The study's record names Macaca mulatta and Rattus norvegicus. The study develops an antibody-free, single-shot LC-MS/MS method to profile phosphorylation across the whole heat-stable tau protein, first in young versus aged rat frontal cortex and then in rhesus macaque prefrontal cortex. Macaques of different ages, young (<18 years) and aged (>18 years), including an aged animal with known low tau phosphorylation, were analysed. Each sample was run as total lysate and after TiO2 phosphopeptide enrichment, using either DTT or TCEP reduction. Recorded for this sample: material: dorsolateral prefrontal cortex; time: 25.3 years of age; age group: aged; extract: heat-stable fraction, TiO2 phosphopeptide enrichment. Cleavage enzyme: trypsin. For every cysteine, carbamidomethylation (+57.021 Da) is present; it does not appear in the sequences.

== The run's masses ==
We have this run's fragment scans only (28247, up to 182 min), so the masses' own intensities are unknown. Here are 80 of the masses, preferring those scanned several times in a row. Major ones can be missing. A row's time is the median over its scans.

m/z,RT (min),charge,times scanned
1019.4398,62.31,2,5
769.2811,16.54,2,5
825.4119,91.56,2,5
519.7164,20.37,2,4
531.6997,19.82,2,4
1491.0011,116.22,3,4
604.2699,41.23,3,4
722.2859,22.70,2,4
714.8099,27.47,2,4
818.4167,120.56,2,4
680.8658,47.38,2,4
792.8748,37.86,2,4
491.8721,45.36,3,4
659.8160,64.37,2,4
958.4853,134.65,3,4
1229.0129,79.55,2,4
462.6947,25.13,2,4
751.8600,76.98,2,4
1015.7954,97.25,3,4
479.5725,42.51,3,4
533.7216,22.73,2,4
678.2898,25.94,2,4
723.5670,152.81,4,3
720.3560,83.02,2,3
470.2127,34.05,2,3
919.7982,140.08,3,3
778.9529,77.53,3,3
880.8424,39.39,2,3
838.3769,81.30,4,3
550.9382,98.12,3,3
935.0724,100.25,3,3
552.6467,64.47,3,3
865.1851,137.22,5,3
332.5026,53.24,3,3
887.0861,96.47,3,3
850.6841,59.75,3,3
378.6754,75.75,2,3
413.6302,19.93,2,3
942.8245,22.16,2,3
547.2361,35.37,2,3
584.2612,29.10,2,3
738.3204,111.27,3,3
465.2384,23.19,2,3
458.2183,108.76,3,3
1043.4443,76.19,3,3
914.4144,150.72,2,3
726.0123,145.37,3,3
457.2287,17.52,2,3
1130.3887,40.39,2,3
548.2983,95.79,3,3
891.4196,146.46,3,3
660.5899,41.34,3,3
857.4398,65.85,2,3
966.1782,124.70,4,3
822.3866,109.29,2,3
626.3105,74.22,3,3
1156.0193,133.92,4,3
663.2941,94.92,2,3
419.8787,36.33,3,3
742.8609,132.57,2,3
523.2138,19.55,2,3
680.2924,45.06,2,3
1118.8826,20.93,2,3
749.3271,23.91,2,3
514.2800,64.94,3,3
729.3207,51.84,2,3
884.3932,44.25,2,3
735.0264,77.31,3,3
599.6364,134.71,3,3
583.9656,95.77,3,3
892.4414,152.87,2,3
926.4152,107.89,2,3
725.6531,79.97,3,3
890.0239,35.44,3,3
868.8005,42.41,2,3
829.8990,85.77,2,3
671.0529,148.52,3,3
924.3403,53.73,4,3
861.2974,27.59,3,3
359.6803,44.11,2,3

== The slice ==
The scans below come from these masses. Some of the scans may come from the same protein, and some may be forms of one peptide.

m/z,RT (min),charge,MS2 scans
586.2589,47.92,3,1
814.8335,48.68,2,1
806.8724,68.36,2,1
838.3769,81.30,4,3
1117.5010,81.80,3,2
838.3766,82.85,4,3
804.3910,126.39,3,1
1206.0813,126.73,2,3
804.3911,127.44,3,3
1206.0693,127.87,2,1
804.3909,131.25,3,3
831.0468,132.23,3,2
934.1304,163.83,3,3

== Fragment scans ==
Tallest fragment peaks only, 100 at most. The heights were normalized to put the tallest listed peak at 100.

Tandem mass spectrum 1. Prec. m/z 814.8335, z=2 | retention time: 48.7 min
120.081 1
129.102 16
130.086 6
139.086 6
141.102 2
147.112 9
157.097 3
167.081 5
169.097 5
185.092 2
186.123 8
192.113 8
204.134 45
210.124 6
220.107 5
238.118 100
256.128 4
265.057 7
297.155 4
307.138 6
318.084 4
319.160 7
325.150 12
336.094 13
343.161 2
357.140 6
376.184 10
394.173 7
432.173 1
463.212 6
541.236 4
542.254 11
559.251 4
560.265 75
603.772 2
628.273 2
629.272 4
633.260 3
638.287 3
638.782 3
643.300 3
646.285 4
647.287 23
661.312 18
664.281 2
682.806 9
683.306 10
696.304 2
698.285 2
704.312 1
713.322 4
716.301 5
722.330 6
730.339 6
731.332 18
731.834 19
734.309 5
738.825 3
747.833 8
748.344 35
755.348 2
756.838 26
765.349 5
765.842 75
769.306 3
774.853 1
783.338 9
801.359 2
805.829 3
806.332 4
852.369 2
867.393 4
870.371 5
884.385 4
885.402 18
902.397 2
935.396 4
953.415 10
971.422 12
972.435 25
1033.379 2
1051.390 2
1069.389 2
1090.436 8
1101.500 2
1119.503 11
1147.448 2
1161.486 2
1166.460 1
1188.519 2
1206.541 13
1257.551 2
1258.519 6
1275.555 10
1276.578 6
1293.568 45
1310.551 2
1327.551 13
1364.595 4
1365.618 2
Best candidate: SPASSFSHS[Phospho]TPSGN[Deamidated]GK
Confidence in the match: 90%
Close rivals: none
What each peak is:
- y1, 147.112
- y2, 204.134
- y3, 319.160
- y4, 376.184
- y5, 463.212
- y6, 560.265
- y7, 661.312
- b2, 185.092
- b3, 256.128
- b4, 343.161
- b7, 664.281
- b8, 801.359
- b10, 1069.389
- b11, 1166.460
- y1-H2O, 129.102
- y1-NH3, 130.086
- y2-H2O, 186.123
- y6-H2O, 542.254
- y7-H2O, 643.300
- y8-H3PO4, 730.339
- y9-H3PO4, 867.393
- y11-H3PO4, 1101.500
- y12-H3PO4, 1188.519
- y13-H3PO4, 1275.555
- y13-H3PO4²⁺, 638.287
- y15-H3PO4²⁺, 722.330
- b2-H2O, 167.081
- b3-H2O, 238.118
- b4-H2O, 325.150
- b6-H2O, 559.251
- b7-H2O, 646.285
- b8-H2O, 783.338
- b9-H3PO4, 870.371
- b10-H3PO4, 971.422
- b10-H2O, 1051.390
- b14-H3PO4, 1327.551
- a2, 157.097
- p-H3PO4²⁺, 765.842
- p-H2O²⁺, 805.829
- internal PA-CO, 141.102
- internal PA, 169.097
- internal PSGN[Deamidated], 357.140
- F immonium, 120.081
- p-H2O²⁺ iso1, 806.332

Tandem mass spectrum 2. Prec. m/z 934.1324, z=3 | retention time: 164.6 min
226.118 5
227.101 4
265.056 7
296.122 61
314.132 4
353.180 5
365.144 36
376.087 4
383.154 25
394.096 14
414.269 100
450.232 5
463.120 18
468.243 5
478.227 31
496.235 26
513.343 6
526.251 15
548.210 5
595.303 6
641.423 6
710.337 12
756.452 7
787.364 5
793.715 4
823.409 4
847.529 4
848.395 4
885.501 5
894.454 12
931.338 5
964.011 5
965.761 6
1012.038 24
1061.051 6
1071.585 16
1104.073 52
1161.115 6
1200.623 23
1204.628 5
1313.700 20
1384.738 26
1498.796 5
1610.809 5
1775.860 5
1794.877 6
Best candidate: S[Phospho]PESLPSPALEDIAIEWEDKVPGLK
Confidence in the match: 98%
Close rivals: none
What each peak is:
- y4, 414.269
- y5, 513.343
- y6, 641.423
- y7, 756.452
- y8, 885.501
- y9, 1071.585
- y10, 1200.623
- y11, 1313.700
- y12, 1384.738
- y18²⁺, 1012.038
- y20²⁺, 1104.073
- b2, 265.056
- b3, 394.096
- b3-H3PO4, 296.122
- b3-H2O, 376.087
- b4-H3PO4, 383.154
- b4-H2O, 463.120
- b5-H3PO4, 496.235
- b9-H3PO4, 848.395
- internal PE, 227.101
- internal PES, 314.132
- internal PSPA, 353.180
- internal PALED, 526.251
- internal PSPALE, 595.303

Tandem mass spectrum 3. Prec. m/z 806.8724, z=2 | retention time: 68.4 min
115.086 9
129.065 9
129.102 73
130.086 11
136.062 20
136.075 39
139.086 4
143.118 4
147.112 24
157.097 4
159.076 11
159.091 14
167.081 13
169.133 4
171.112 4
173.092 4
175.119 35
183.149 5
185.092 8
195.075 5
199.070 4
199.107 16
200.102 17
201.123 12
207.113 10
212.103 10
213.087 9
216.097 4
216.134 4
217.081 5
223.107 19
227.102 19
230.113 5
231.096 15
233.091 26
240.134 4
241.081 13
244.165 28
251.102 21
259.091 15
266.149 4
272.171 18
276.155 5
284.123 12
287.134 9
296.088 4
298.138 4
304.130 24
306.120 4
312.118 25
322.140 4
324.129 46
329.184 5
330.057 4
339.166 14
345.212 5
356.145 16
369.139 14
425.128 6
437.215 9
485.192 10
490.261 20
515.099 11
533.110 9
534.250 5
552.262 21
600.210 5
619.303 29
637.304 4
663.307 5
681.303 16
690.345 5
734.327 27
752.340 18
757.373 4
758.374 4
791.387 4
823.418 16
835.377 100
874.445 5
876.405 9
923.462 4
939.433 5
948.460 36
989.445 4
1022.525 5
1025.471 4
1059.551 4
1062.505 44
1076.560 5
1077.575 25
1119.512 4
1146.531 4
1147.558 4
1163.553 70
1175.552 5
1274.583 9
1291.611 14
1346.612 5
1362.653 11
Best candidate: YSAQTNITDESLDR
Confidence in the match: 90%
Close rivals: none
What each peak is:
- y1, 175.119
- y4, 490.261
- y5, 619.303
- y6, 734.327
- y7, 835.377
- y8, 948.460
- y9, 1062.505
- y10, 1163.553
- y11, 1291.611
- y12, 1362.653
- b2, 251.102
- b3, 322.140
- y10-NH3, 1146.531
- y11-NH3, 1274.583
- y11-H2O²⁺, 637.304
- b2-H2O, 233.091
- b3-H2O, 304.130
- a2, 223.107
- internal SAQ, 287.134
- Y immonium, 136.075

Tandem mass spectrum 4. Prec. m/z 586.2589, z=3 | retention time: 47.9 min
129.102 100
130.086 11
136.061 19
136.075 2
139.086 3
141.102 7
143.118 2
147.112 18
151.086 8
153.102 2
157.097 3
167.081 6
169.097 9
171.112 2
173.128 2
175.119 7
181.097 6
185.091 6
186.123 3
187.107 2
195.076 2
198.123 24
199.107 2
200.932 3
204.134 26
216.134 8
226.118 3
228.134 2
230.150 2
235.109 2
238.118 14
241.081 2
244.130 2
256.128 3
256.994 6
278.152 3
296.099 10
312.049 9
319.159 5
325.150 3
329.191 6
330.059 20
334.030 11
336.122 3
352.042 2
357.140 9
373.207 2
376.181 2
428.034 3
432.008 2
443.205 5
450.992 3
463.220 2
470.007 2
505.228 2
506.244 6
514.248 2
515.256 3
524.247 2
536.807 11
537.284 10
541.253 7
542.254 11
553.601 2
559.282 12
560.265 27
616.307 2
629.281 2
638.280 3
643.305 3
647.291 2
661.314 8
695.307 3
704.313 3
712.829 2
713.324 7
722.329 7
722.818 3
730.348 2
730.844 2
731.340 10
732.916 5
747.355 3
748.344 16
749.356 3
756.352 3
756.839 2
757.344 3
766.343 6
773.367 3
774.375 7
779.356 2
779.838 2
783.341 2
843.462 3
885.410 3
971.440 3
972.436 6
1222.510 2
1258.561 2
Compared with scan 1, this peptide measures about 128.10 Da heavier. Shared peaks include that scan's y1, y2, y3, y4, y6 and y7.
Best candidate: KS[Phospho]PASSFSHSTPSGN[Deamidated]GK
Confidence in the match: 90%
Close rivals: none
What each peak is:
- y1, 147.112
- y2, 204.134
- y3, 319.159
- y4, 376.181
- y6, 560.265
- y7, 661.314
- y8, 748.344
- y9, 885.410
- y9²⁺, 443.205
- y10, 972.436
- y13²⁺, 647.291
- b2, 296.099
- y1-H2O, 129.102
- y1-NH3, 130.086
- y2-H2O, 186.123
- y2-NH3, 187.107
- y6-H2O, 542.254
- y7-H2O, 643.305
- y13-H2O²⁺, 638.280
- y15-H2O²⁺, 722.329
- y15-NH3²⁺, 722.818
- b2-H3PO4, 198.123
- b8-H3PO4, 774.375
- b16-H3PO4²⁺, 756.839
- p-H3PO4³⁺, 553.601
- internal PAS-H2O, 238.118
- internal PAS, 256.128
- internal PSGN[Deamidated], 357.140
- b16-H3PO4²⁺ iso1, 757.344

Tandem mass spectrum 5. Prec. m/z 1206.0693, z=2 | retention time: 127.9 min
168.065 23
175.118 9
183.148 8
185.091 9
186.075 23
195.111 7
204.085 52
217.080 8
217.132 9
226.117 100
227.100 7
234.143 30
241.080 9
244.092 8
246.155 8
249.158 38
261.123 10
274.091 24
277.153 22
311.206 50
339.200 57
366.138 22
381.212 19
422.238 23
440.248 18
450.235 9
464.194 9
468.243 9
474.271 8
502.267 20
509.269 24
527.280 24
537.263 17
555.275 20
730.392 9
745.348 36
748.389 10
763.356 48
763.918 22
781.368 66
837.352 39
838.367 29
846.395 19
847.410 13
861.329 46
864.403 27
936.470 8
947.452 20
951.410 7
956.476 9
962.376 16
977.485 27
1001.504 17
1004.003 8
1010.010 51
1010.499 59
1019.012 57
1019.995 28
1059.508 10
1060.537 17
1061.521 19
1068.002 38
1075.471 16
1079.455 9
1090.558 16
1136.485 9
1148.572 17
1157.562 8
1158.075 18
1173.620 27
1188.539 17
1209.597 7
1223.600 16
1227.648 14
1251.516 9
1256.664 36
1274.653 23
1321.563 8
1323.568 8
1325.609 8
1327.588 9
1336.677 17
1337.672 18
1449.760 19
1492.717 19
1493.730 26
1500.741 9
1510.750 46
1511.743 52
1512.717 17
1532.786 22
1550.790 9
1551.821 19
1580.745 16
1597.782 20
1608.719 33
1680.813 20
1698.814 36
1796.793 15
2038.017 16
Best candidate: YLPGAITSPGEHILT[Phospho]PESSFSK
Confidence in the match: 55%
Close rivals: YLPGAITSPGEHILTPES[Phospho]SFSK 35%; YLPGAITSPGEHILTPESS[Phospho]FSK 5%
These differ only in where the modification sits.
What each peak is under the best match:
- y2, 234.143
- y3, 381.212
- y4, 468.243
- y5, 555.275
- y7, 781.368
- y8, 962.376
- y9, 1075.471
- y10, 1188.539
- y11, 1325.609
- y14, 1608.719
- y16, 1796.793
- y20²⁺, 1068.002
- b2, 277.153
- b5, 502.267
- b12, 1223.600
- b13, 1336.677
- b14, 1449.760
- y4-H2O, 450.235
- y5-H2O, 537.263
- y7-H2O, 763.356
- y8-H3PO4, 864.403
- y9-H3PO4, 977.485
- y10-H3PO4, 1090.558
- y11-H3PO4, 1227.648
- y14-H3PO4, 1510.750
- y15-H3PO4, 1597.782
- y16-H3PO4, 1698.814
- y20-H3PO4²⁺, 1019.012
- b15-H3PO4, 1532.786
- a2, 249.158
- a5, 474.271
- internal PGA, 226.117
- internal LPGA, 339.200
- internal PGAIT, 440.248
- internal PGAITS, 527.280
- b13 iso1, 1337.672
- y14-H3PO4 iso1, 1511.743

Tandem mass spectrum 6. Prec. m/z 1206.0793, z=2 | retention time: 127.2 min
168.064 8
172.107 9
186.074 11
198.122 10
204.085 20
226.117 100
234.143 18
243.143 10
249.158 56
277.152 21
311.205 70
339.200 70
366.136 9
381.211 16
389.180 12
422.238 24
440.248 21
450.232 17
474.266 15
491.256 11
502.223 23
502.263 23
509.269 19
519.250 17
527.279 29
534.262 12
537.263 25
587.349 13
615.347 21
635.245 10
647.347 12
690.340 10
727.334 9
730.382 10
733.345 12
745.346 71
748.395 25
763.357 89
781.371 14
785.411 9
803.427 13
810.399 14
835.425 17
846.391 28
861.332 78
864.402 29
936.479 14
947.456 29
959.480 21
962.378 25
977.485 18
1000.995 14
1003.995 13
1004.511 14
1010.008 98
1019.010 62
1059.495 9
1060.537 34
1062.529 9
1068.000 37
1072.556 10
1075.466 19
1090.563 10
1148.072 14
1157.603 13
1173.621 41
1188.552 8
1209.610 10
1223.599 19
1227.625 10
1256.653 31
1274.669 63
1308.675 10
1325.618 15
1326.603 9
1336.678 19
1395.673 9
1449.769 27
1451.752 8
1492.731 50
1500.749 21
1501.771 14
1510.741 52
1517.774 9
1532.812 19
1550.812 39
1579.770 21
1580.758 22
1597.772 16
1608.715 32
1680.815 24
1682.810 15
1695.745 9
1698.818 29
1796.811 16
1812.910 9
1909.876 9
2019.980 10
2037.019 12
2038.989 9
Best candidate: YLPGAITSPGEHILTPESS[Phospho]FSK
Confidence in the match: 85%
Close rivals: YLPGAITSPGEHILTPES[Phospho]SFSK 10%
These differ only in where the modification sits.
What each peak is under the best match:
- y2, 234.143
- y3, 381.211
- y5, 635.245
- y7, 861.332
- y8, 962.378
- y9, 1075.466
- y10, 1188.552
- y11, 1325.618
- y14, 1608.715
- y15, 1695.745
- y16, 1796.811
- y17, 1909.876
- y20²⁺, 1068.000
- b2, 277.152
- b5, 502.263
- b6, 615.347
- b8, 803.427
- b12, 1223.599
- b13, 1336.678
- b14, 1449.769
- b15, 1550.812
- y4-H3PO4, 450.232
- y5-H3PO4, 537.263
- y7-H3PO4, 763.357
- y8-H3PO4, 864.402
- y9-H3PO4, 977.485
- y10-H3PO4, 1090.563
- y11-H3PO4, 1227.625
- y14-H3PO4, 1510.741
- y15-H3PO4, 1597.772
- y16-H3PO4, 1698.818
- y20-H3PO4, 2037.019
- y20-H3PO4²⁺, 1019.010
- y20-NH3²⁺, 1059.495
- b8-H2O, 785.411
- b15-H2O, 1532.812
- a2, 249.158
- a5, 474.266
- a6, 587.349
- internal PGA, 226.117
- internal LPGA, 339.200
- internal PGAIT, 440.248
- internal PGAITS, 527.279
- internal PGEHI, 534.262
- internal PGEHIL, 647.347

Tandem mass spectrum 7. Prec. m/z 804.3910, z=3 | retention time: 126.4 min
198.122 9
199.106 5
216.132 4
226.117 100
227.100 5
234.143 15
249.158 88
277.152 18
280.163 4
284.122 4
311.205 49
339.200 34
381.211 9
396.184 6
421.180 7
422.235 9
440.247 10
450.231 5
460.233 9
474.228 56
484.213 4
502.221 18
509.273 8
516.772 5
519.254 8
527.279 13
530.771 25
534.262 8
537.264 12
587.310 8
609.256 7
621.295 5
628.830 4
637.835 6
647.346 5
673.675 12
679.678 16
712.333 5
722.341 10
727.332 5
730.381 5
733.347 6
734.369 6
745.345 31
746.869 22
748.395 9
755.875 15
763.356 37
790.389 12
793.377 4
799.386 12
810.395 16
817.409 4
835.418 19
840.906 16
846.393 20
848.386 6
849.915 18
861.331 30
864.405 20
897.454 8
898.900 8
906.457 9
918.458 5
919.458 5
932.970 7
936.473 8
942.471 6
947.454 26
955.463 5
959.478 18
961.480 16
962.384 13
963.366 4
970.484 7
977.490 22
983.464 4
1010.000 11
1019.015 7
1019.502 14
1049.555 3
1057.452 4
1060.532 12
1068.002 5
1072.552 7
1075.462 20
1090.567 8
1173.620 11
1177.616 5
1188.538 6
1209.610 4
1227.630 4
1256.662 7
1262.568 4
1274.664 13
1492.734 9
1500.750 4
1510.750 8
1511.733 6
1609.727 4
The same neutral mass as scan 6, in a different charge state. Shared peaks include that scan's b2, y2, y3, y7, y8, y9, y10 and y20²⁺.
Best candidate: YLPGAITSPGEHILTPESS[Phospho]FSK
Confidence in the match: 80%
Close rivals: YLPGAITSPGEHILTPES[Phospho]SFSK 20%
These differ only in where the modification sits.
What each peak is under the best match:
- y2, 234.143
- y3, 381.211
- y7, 861.331
- y8, 962.384
- y9, 1075.462
- y10, 1188.538
- y15²⁺, 848.386
- y16²⁺, 898.900
- y20²⁺, 1068.002
- y20³⁺, 712.333
- b2, 277.152
- y2-H2O, 216.132
- y4-H3PO4, 450.231
- y5-H3PO4, 537.264
- y7-H3PO4, 763.356
- y8-H3PO4, 864.405
- y9-H3PO4, 977.490
- y9-H2O, 1057.452
- y10-H3PO4, 1090.567
- y11-H3PO4, 1227.630
- y14-H3PO4, 1510.750
- y14-H3PO4²⁺, 755.875
- y15-H3PO4²⁺, 799.386
- y16-H3PO4²⁺, 849.915
- y17-H3PO4²⁺, 906.457
- y19-H3PO4²⁺, 970.484
- y20-H3PO4²⁺, 1019.015
- a2, 249.158
- internal PGA, 226.117
- internal PGE, 284.122
- internal LPGA, 339.200
- internal PGEH, 421.180
- internal PGAIT, 440.247
- internal PGAITS, 527.279
- internal PGEHI, 534.262
- internal PGEHIL, 647.346

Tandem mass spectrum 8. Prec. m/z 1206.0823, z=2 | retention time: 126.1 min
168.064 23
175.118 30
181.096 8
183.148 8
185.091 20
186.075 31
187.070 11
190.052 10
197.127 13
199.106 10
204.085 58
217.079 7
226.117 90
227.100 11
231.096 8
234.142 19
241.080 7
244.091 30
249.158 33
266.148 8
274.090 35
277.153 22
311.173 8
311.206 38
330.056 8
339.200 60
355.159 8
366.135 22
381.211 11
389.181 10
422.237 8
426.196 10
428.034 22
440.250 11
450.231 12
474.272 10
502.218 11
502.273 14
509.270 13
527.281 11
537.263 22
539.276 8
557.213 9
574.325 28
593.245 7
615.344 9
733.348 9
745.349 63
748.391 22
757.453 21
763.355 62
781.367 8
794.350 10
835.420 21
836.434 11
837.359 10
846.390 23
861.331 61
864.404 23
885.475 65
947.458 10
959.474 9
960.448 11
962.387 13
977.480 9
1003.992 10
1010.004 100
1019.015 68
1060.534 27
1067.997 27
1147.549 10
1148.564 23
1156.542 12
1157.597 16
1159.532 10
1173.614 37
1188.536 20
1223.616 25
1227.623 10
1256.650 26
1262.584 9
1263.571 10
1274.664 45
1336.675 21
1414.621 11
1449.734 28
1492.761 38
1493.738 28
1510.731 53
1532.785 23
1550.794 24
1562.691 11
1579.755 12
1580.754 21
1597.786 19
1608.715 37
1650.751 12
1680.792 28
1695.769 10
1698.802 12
The same precursor as scan 6. Recurring here: scan 6's y2, y3, y7, y8, y10, y14, y15 and y20²⁺.
Best candidate: YLPGAITSPGEHILTPESS[Phospho]FSK
Confidence in the match: 70%
Close rivals: YLPGAITSPGEHILTPES[Phospho]SFSK 25%
These differ only in where the modification sits.
What each peak is under the best match:
- y2, 234.142
- y3, 381.211
- y7, 861.331
- y8, 962.387
- y10, 1188.536
- y14, 1608.715
- y15, 1695.769
- y20²⁺, 1067.997
- b2, 277.153
- b6, 615.344
- b12, 1223.616
- b13, 1336.675
- b15, 1550.794
- y4-H3PO4, 450.231
- y5-H3PO4, 537.263
- y7-H3PO4, 763.355
- y8-H3PO4, 864.404
- y9-H3PO4, 977.480
- y11-H3PO4, 1227.623
- y14-H3PO4, 1510.731
- y15-H3PO4, 1597.786
- y16-H3PO4, 1698.802
- y20-H3PO4²⁺, 1019.015
- b15-H2O, 1532.785
- a2, 249.158
- internal PGA, 226.117
- internal LPGA, 339.200
- internal PGAITS, 527.281

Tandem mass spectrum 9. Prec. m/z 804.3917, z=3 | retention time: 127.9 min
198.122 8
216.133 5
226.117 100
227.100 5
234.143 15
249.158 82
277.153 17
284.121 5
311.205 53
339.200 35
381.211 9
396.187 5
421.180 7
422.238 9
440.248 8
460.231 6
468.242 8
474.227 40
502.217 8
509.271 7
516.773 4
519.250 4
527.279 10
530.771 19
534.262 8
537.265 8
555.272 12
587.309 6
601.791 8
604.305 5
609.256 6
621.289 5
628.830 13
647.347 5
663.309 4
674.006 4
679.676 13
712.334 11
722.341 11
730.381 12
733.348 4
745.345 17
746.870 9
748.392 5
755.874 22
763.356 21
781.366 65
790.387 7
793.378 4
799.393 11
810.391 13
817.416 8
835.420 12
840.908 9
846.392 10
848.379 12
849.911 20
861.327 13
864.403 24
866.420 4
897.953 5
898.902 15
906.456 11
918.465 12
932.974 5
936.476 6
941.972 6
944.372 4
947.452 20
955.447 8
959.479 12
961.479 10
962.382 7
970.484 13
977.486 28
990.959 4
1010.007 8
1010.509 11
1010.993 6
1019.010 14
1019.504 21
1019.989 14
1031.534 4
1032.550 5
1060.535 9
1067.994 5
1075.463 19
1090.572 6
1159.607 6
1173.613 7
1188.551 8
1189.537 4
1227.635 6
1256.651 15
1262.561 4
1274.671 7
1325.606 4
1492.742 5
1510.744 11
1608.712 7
Same neutral mass as scan 6, at another charge. A modification may sit on another residue here, which would move the fragments between the two sites. The peaks in common include scan 6's y3, y7, y8, y9, y10, y11, y14 and y20²⁺.
Best candidate: YLPGAITSPGEHILTPES[Phospho]SFSK
Confidence in the match: 55%
Close rivals: YLPGAITSPGEHILT[Phospho]PESSFSK 40%
These differ only in where the modification sits.
What each peak is under the best match:
- y2, 234.143
- y3, 381.211
- y4, 468.242
- y7, 861.327
- y8, 962.382
- y9, 1075.463
- y10, 1188.551
- y11, 1325.606
- y11²⁺, 663.309
- y14, 1608.712
- y15²⁺, 848.379
- y16²⁺, 898.902
- y17²⁺, 955.447
- y18²⁺, 990.959
- y20²⁺, 1067.994
- y20³⁺, 712.334
- b2, 277.153
- y2-H2O, 216.133
- y5-H3PO4, 537.265
- y7-H3PO4, 763.356
- y8-H3PO4, 864.403
- y8-H2O, 944.372
- y9-H3PO4, 977.486
- y10-H3PO4, 1090.572
- y11-H3PO4, 1227.635
- y14-H3PO4, 1510.744
- y14-H3PO4²⁺, 755.874
- y15-H3PO4²⁺, 799.393
- y16-H3PO4²⁺, 849.911
- y17-H3PO4²⁺, 906.456
- y18-H3PO4²⁺, 941.972
- y19-H3PO4²⁺, 970.484
- y20-H3PO4²⁺, 1019.010
- a2, 249.158
- internal PGA, 226.117
- internal PE, 227.100
- internal PGE, 284.121
- internal LPGA, 339.200
- internal PGEH, 421.180
- internal PGAIT, 440.248
- internal PGAITS, 527.279
- internal PGEHI, 534.262
- internal PGEHIL, 647.347
- y20-H3PO4²⁺ iso1, 1019.504

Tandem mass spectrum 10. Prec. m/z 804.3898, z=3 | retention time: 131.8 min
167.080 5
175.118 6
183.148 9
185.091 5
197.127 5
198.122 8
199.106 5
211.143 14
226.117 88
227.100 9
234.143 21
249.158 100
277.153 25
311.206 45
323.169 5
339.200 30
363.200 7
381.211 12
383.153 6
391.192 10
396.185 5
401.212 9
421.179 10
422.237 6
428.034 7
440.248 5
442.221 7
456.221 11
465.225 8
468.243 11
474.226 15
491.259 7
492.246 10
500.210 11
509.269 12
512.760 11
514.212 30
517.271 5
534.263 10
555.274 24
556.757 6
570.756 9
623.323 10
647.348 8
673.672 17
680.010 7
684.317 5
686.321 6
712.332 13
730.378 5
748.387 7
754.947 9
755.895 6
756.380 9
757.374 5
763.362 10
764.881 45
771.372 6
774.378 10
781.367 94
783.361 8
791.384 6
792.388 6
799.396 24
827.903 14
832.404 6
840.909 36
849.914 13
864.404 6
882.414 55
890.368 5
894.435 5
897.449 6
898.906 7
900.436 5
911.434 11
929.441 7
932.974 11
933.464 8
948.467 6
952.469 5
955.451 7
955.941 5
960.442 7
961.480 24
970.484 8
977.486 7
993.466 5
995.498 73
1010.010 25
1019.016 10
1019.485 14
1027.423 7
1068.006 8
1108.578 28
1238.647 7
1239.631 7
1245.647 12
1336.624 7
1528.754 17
Same neutral mass as scan 6, at another charge, but 5 min later. A modification may sit on another residue here, which would move the fragments between the two sites. The peaks in common include that scan's b2, y2, y3 and y20²⁺.
Best candidate: YLPGAITS[Phospho]PGEHILTPESSFSK
Confidence in the match: 98%
Close rivals: none
What each peak is:
- y2, 234.143
- y3, 381.211
- y4, 468.243
- y5, 555.274
- y6, 684.317
- y7, 781.367
- y7²⁺, 391.192
- y8, 882.414
- y9, 995.498
- y10, 1108.578
- y11, 1245.647
- y11²⁺, 623.323
- y14, 1528.754
- y14²⁺, 764.881
- y16²⁺, 898.906
- y17²⁺, 955.451
- y20²⁺, 1068.006
- y20³⁺, 712.332
- b2, 277.153
- y3-H2O, 363.200
- y7-H2O, 763.362
- y8-H2O, 864.404
- y9-H2O, 977.486
- y15-H3PO4²⁺, 799.396
- y16-H3PO4²⁺, 849.914
- y19-H3PO4²⁺, 970.484
- y20-H3PO4²⁺, 1019.016
- a2, 249.158
- internal LP-CO, 183.148
- internal TP, 199.106
- internal LP, 211.143
- internal PGA, 226.117
- internal PE, 227.100
- internal LPGA, 339.200
- internal PGEH, 421.179
- internal PGAIT, 440.248
- internal PGEHI, 534.263
- internal PGEHIL, 647.348

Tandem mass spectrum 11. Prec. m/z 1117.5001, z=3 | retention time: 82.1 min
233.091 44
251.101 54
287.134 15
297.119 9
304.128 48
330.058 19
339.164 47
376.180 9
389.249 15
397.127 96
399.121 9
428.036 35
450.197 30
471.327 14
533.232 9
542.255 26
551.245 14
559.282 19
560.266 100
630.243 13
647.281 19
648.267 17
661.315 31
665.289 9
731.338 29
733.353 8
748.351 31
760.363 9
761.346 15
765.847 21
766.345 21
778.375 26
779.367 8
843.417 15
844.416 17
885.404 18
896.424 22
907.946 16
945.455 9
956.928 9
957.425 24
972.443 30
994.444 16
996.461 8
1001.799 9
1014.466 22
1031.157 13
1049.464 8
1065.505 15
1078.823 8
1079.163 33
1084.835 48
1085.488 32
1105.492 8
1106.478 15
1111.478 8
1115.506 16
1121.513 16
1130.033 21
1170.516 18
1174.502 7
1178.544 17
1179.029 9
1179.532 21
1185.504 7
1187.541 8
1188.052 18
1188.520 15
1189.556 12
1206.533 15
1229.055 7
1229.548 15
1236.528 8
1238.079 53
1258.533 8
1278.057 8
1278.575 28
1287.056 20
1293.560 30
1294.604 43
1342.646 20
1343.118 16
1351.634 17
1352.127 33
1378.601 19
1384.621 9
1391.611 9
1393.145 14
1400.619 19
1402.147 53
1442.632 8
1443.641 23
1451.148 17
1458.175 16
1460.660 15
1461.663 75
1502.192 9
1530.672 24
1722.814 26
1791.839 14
Relative to scan 4, this peptide measures about 1593.72 Da heavier. Shared peaks include that scan's y4, y6, y7, y8, y9, y10 and y13²⁺.
Best candidate: YSAQTNITDESLDRKS[Phospho]PASSFSHSTPSGN[Deamidated]GK
Confidence in the match: 90%
Close rivals: none
What each peak is:
- y4, 376.180
- y6, 560.266
- y7, 661.315
- y8, 748.351
- y9, 885.404
- y10, 972.443
- y12, 1206.533
- y13, 1293.560
- y13²⁺, 647.281
- y15, 1461.663
- y15²⁺, 731.338
- y18²⁺, 956.928
- y22²⁺, 1179.029
- y23²⁺, 1236.528
- y24²⁺, 1287.056
- y26²⁺, 1400.619
- y27²⁺, 1451.148
- b2, 251.101
- b4, 450.197
- b5, 551.245
- b6, 665.289
- b7, 778.375
- b9, 994.444
- b15, 1722.814
- y6-H2O, 542.255
- y12-H2O, 1188.520
- y15-H2O, 1443.641
- y16-H3PO4, 1530.672
- y16-H3PO4²⁺, 765.847
- y18-H3PO4²⁺, 907.946
- y21-H3PO4²⁺, 1065.505
- y22-H3PO4²⁺, 1130.033
- y22-NH3²⁺, 1170.516
- y23-H3PO4²⁺, 1187.541
- y24-H3PO4²⁺, 1238.079
- y24-H2O²⁺, 1278.057
- y25-H3PO4²⁺, 1294.604
- y26-H3PO4²⁺, 1351.634
- y26-H2O²⁺, 1391.611
- y27-H3PO4²⁺, 1402.147
- y27-NH3²⁺, 1442.632
- b2-H2O, 233.091
- b3-H2O, 304.128
- b5-H2O, 533.232
- b6-NH3, 648.267
- b7-H2O, 760.363
- b7-NH3, 761.346
- b10-H2O, 1105.492
- b10-NH3, 1106.478
- b16-H3PO4, 1791.839
- b16-H3PO4²⁺, 896.424
- p-H3PO4³⁺, 1084.835
- p-H2O³⁺, 1111.478
- internal SAQ, 287.134
- y16-H3PO4²⁺ iso1, 766.345
- y22²⁺ iso1, 1179.532
- y23-H3PO4²⁺ iso1, 1188.052
- y26-H3PO4²⁺ iso1, 1352.127

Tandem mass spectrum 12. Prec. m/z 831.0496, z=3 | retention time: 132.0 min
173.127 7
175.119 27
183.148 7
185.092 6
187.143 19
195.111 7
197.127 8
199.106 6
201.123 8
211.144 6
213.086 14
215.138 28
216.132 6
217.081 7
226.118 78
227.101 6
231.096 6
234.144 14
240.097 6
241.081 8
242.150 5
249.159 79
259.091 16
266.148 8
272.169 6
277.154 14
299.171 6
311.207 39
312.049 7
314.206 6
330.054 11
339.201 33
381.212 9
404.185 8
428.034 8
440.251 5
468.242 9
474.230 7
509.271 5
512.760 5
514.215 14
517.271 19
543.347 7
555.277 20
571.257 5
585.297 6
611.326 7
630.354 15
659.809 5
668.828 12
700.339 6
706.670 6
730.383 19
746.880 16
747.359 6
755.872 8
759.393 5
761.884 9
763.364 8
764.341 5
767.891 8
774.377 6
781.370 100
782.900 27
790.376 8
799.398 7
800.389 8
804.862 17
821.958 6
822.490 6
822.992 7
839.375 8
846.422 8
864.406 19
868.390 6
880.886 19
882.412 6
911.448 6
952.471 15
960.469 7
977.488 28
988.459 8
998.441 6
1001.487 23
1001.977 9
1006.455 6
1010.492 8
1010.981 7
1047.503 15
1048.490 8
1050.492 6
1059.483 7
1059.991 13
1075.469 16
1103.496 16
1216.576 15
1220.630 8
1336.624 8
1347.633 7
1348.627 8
Against scan 10, the neutral mass is about 79.98 Da heavier. Recurring here: scan 10's b2, y2, y3, y4, y5 and y7. Shifted by that mass, divided by the ion's charge: that scan's y9 to 1075.469, y14²⁺ to 804.862.
Best candidate: YLPGAITS[Phospho]PGEHILT[Phospho]PESSFSK
Confidence in the match: 85%
Close rivals: none
What each peak is:
- y2, 234.144
- y3, 381.212
- y4, 468.242
- y5, 555.277
- y7, 781.370
- y9, 1075.469
- y14²⁺, 804.862
- b2, 277.154
- y2-H2O, 216.132
- y7-H2O, 763.364
- y7-NH3, 764.341
- y8-H3PO4, 864.406
- y9-H3PO4, 977.488
- y14-H3PO4²⁺, 755.872
- y15-H3PO4²⁺, 839.375
- a2, 249.159
- internal PGA, 226.118
- internal GAI, 242.150
- internal LPGA, 339.201
- internal PGAIT, 440.251

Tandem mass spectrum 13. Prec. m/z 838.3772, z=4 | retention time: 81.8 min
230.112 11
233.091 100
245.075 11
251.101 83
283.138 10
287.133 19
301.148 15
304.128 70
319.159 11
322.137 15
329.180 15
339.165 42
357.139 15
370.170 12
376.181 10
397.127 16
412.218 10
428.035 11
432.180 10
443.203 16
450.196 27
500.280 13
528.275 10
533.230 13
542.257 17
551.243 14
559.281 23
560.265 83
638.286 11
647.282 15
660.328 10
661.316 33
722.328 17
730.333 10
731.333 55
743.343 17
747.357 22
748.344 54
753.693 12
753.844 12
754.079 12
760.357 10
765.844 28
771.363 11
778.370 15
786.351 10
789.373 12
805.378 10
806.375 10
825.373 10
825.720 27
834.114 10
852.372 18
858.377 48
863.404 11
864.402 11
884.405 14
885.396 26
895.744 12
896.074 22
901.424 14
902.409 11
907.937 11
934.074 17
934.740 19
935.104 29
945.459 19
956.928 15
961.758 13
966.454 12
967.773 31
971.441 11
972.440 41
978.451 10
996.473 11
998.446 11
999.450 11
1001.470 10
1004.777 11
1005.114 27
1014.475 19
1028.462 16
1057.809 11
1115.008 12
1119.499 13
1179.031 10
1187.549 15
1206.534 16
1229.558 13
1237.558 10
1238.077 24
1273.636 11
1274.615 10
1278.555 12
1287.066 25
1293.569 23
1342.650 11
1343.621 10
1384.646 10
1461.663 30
Same neutral mass as scan 11, in a different charge state and at about the same time. Recurring here: scan 11's y12, y13, y13²⁺, y15, y15²⁺, y18²⁺, y22²⁺ and y24²⁺.
Best candidate: YSAQTNITDESLDRKS[Phospho]PASSFSHSTPSGN[Deamidated]GK
Confidence in the match: 90%
Close rivals: none
What each peak is:
- y3, 319.159
- y4, 376.181
- y6, 560.265
- y7, 661.316
- y8, 748.344
- y9, 885.396
- y9²⁺, 443.203
- y10, 972.440
- y11, 1119.499
- y12, 1206.534
- y13, 1293.569
- y13²⁺, 647.282
- y15, 1461.663
- y15²⁺, 731.333
- y18²⁺, 956.928
- y18³⁺, 638.286
- y21³⁺, 743.343
- y22²⁺, 1179.031
- y22³⁺, 786.351
- y24²⁺, 1287.066
- y24³⁺, 858.377
- y25²⁺, 1343.621
- y25³⁺, 896.074
- y26³⁺, 934.074
- y27³⁺, 967.773
- b2, 251.101
- b3, 322.137
- b4, 450.196
- b5, 551.243
- b7, 778.370
- y3-H2O, 301.148
- y6-H2O, 542.257
- y8-H2O, 730.333
- y15-H2O²⁺, 722.328
- y16-H3PO4²⁺, 765.844
- y18-H3PO4²⁺, 907.937
- y23-H3PO4²⁺, 1187.549
- y24-H3PO4²⁺, 1238.077
- y24-NH3²⁺, 1278.555
- b2-H2O, 233.091
- b3-H2O, 304.128
- b4-H2O, 432.180
- b5-H2O, 533.230
- b7-H2O, 760.357
- b14-NH3²⁺, 789.373
- p-NH3⁴⁺, 834.114
- internal QT, 230.112
- internal DE, 245.075
- internal SAQ, 287.133
- internal TNI, 329.180
- internal PSGN[Deamidated], 357.139

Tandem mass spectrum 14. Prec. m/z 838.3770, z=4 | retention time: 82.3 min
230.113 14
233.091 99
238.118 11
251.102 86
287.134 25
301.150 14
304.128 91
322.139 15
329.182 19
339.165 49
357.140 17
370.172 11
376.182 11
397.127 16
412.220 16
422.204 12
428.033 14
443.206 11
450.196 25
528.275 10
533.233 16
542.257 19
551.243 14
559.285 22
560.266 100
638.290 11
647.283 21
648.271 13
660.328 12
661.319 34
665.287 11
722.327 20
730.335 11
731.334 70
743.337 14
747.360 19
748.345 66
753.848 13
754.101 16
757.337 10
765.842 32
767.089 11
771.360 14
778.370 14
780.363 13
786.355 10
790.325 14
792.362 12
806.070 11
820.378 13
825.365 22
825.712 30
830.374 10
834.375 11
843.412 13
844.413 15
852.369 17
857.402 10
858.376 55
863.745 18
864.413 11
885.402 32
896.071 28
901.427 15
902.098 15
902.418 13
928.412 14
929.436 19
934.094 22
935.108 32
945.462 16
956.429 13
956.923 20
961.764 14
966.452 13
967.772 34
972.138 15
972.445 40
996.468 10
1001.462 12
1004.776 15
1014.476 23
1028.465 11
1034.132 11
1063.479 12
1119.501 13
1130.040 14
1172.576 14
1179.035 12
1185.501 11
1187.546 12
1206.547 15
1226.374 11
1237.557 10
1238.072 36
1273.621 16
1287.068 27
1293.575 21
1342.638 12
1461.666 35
Same neutral mass as scan 11, at another charge and at about the same time. Recurring here: scan 11's y12, y13, y13²⁺, y15, y15²⁺, y18²⁺, y22²⁺ and y24²⁺.
Best candidate: YSAQTNITDESLDRKS[Phospho]PASSFSHSTPSGN[Deamidated]GK
Confidence in the match: 90%
Close rivals: none
What each peak is:
- y4, 376.182
- y6, 560.266
- y7, 661.319
- y8, 748.345
- y9, 885.402
- y9²⁺, 443.206
- y10, 972.445
- y11, 1119.501
- y12, 1206.547
- y13, 1293.575
- y13²⁺, 647.283
- y15, 1461.666
- y15²⁺, 731.334
- y18²⁺, 956.923
- y18³⁺, 638.290
- y21³⁺, 743.337
- y22²⁺, 1179.035
- y22³⁺, 786.355
- y24²⁺, 1287.068
- y24³⁺, 858.376
- y25³⁺, 896.071
- y26³⁺, 934.094
- y27³⁺, 967.772
- y29³⁺, 1034.132
- b2, 251.102
- b3, 322.139
- b4, 450.196
- b5, 551.243
- b6, 665.287
- b7, 778.370
- y3-H2O, 301.150
- y6-H2O, 542.257
- y8-H2O, 730.335
- y15-H2O²⁺, 722.327
- y16-H3PO4²⁺, 765.842
- y22-H3PO4²⁺, 1130.040
- y23-H3PO4²⁺, 1187.546
- y24-H3PO4²⁺, 1238.072
- b2-H2O, 233.091
- b3-H2O, 304.128
- b5-H2O, 533.233
- b6-NH3, 648.271
- a4, 422.204
- internal QT, 230.113
- internal SAQ, 287.134
- internal TNI, 329.182
- internal PSGN[Deamidated], 357.140

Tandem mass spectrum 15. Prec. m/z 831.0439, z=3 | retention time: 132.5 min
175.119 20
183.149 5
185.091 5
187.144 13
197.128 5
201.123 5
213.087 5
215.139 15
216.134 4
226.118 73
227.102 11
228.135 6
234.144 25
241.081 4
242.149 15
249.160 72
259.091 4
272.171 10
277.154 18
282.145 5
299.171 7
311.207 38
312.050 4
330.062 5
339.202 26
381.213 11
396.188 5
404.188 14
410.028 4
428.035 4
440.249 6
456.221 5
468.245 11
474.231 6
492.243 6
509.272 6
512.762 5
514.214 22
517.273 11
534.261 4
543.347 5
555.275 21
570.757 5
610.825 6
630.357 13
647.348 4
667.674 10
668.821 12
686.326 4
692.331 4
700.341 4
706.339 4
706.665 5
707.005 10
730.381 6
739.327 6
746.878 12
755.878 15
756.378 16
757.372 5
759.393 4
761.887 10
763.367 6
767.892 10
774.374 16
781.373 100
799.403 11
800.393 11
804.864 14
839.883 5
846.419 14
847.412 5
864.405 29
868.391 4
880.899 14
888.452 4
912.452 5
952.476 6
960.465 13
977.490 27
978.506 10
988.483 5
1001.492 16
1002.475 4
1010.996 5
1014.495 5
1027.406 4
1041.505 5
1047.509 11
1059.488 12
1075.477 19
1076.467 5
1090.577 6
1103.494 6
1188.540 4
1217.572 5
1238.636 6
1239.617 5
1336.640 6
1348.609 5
Same precursor as scan 12. Recurring here: that scan's b2, y2, y3, y4, y5, y7, y9 and y14²⁺.
Best candidate: YLPGAITS[Phospho]PGEHILT[Phospho]PESSFSK
Confidence in the match: 65%
Close rivals: YLPGAIT[Phospho]SPGEHILT[Phospho]PESSFSK 25%
These differ only in where the modification sits.
What each peak is under the best match:
- y2, 234.144
- y3, 381.213
- y4, 468.245
- y5, 555.275
- y7, 781.373
- y9, 1075.477
- y10, 1188.540
- y14²⁺, 804.864
- b2, 277.154
- y2-H2O, 216.134
- y7-H2O, 763.367
- y8-H3PO4, 864.405
- y9-H3PO4, 977.490
- y10-H3PO4, 1090.577
- y14-H3PO4²⁺, 755.878
- a2, 249.160
- internal PGA, 226.118
- internal GAI, 242.149
- internal LPGA, 339.202
- internal PGAIT, 440.249
- internal PGEHIL, 647.348
- y14-H3PO4²⁺ iso1, 756.378

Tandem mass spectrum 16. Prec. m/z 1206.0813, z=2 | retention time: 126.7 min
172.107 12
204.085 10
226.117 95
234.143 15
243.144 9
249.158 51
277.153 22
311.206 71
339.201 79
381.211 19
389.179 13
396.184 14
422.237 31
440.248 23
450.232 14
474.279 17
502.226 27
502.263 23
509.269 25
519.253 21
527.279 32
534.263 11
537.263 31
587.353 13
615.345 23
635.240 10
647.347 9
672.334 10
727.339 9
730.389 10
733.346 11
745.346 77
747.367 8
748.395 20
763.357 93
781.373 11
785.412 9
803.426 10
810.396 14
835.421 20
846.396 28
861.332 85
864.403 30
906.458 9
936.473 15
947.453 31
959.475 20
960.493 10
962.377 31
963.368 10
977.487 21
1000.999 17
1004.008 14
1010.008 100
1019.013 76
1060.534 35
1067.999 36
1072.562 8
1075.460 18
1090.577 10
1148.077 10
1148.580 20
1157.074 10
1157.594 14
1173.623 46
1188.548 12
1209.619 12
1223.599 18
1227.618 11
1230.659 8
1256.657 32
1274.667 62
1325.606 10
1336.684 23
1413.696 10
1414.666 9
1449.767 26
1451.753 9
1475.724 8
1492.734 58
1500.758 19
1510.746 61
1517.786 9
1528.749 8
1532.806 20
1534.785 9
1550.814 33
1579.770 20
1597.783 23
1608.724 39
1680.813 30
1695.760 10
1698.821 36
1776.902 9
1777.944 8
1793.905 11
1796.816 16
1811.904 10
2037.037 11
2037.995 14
Same neutral mass as scan 10, in a different charge state, but 5 min earlier. A modification may sit on another residue here, which would move the fragments between the two sites. Recurring here: scan 10's b2, y2, y3 and y20²⁺.
Best candidate: YLPGAITSPGEHILTPESS[Phospho]FSK
Confidence in the match: 90%
Close rivals: YLPGAITSPGEHILTPES[Phospho]SFSK 10%
These differ only in where the modification sits.
What each peak is under the best match:
- y2, 234.143
- y3, 381.211
- y5, 635.240
- y7, 861.332
- y8, 962.377
- y9, 1075.460
- y10, 1188.548
- y11, 1325.606
- y14, 1608.724
- y15, 1695.760
- y20²⁺, 1067.999
- b2, 277.153
- b5, 502.263
- b6, 615.345
- b8, 803.426
- b12, 1223.599
- b13, 1336.684
- b14, 1449.767
- b15, 1550.814
- b17, 1776.902
- y4-H3PO4, 450.232
- y5-H3PO4, 537.263
- y7-H3PO4, 763.357
- y8-H3PO4, 864.403
- y9-H3PO4, 977.487
- y10-H3PO4, 1090.577
- y13-H3PO4, 1413.696
- y14-H3PO4, 1510.746
- y15-H3PO4, 1597.783
- y16-H3PO4, 1698.821
- y17-H3PO4, 1811.904
- y17-H3PO4²⁺, 906.458
- y20-H3PO4²⁺, 1019.013
- b8-H2O, 785.412
- b15-H2O, 1532.806
- a2, 249.158
- a6, 587.353
- internal PGA, 226.117
- internal LPGA, 339.201
- internal PGAIT, 440.248
- internal PGAITS, 527.279
- internal PGEHI, 534.263
- internal PGEHIL, 647.347

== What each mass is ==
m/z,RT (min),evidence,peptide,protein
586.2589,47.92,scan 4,KS[Phospho]PASSFSHSTPSGN[Deamidated]GK,Microtubule associated protein 1A (G7MX09)
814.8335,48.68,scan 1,SPASSFSHS[Phospho]TPSGN[Deamidated]GK,Microtubule associated protein 1A (G7MX09)
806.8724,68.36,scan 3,YSAQTNITDESLDR,Microtubule associated protein 1A (G7MX09)
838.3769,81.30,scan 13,YSAQTNITDESLDRKS[Phospho]PASSFSHSTPSGN[Deamidated]GK,Microtubule associated protein 1A (G7MX09)
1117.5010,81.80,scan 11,YSAQTNITDESLDRKS[Phospho]PASSFSHSTPSGN[Deamidated]GK,Microtubule associated protein 1A (G7MX09)
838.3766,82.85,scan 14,YSAQTNITDESLDRKS[Phospho]PASSFSHSTPSGN[Deamidated]GK,Microtubule associated protein 1A (G7MX09)
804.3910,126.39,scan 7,YLPGAITSPGEHILTPESS[Phospho]FSK (site uncertain),Microtubule associated protein 1A (G7MX09)
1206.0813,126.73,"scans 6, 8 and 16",YLPGAITSPGEHILTPESS[Phospho]FSK (site uncertain),Microtubule associated protein 1A (G7MX09)
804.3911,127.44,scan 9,YLPGAITSPGEHILTPES[Phospho]SFSK (site uncertain),Microtubule associated protein 1A (G7MX09)
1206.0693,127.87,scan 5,YLPGAITSPGEHILT[Phospho]PESSFSK (site uncertain),Microtubule associated protein 1A (G7MX09)
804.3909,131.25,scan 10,YLPGAITS[Phospho]PGEHILTPESSFSK,Microtubule associated protein 1A (G7MX09)
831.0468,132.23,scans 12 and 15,YLPGAITS[Phospho]PGEHILT[Phospho]PESSFSK,Microtubule associated protein 1A (G7MX09)
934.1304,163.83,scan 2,S[Phospho]PESLPSPALEDIAIEWEDKVPGLK,Microtubule associated protein 1A (G7MX09)

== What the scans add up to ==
- Scans 1, 2, 3, 4, 5, 6, 7, 8, 9, 10, 11, 12, 13, 14, 15 and 16: 6 peptides of Microtubule associated protein 1A (EGK_17426, G7MX09). These scans cover residues 1511-1588 of its 2992 residues.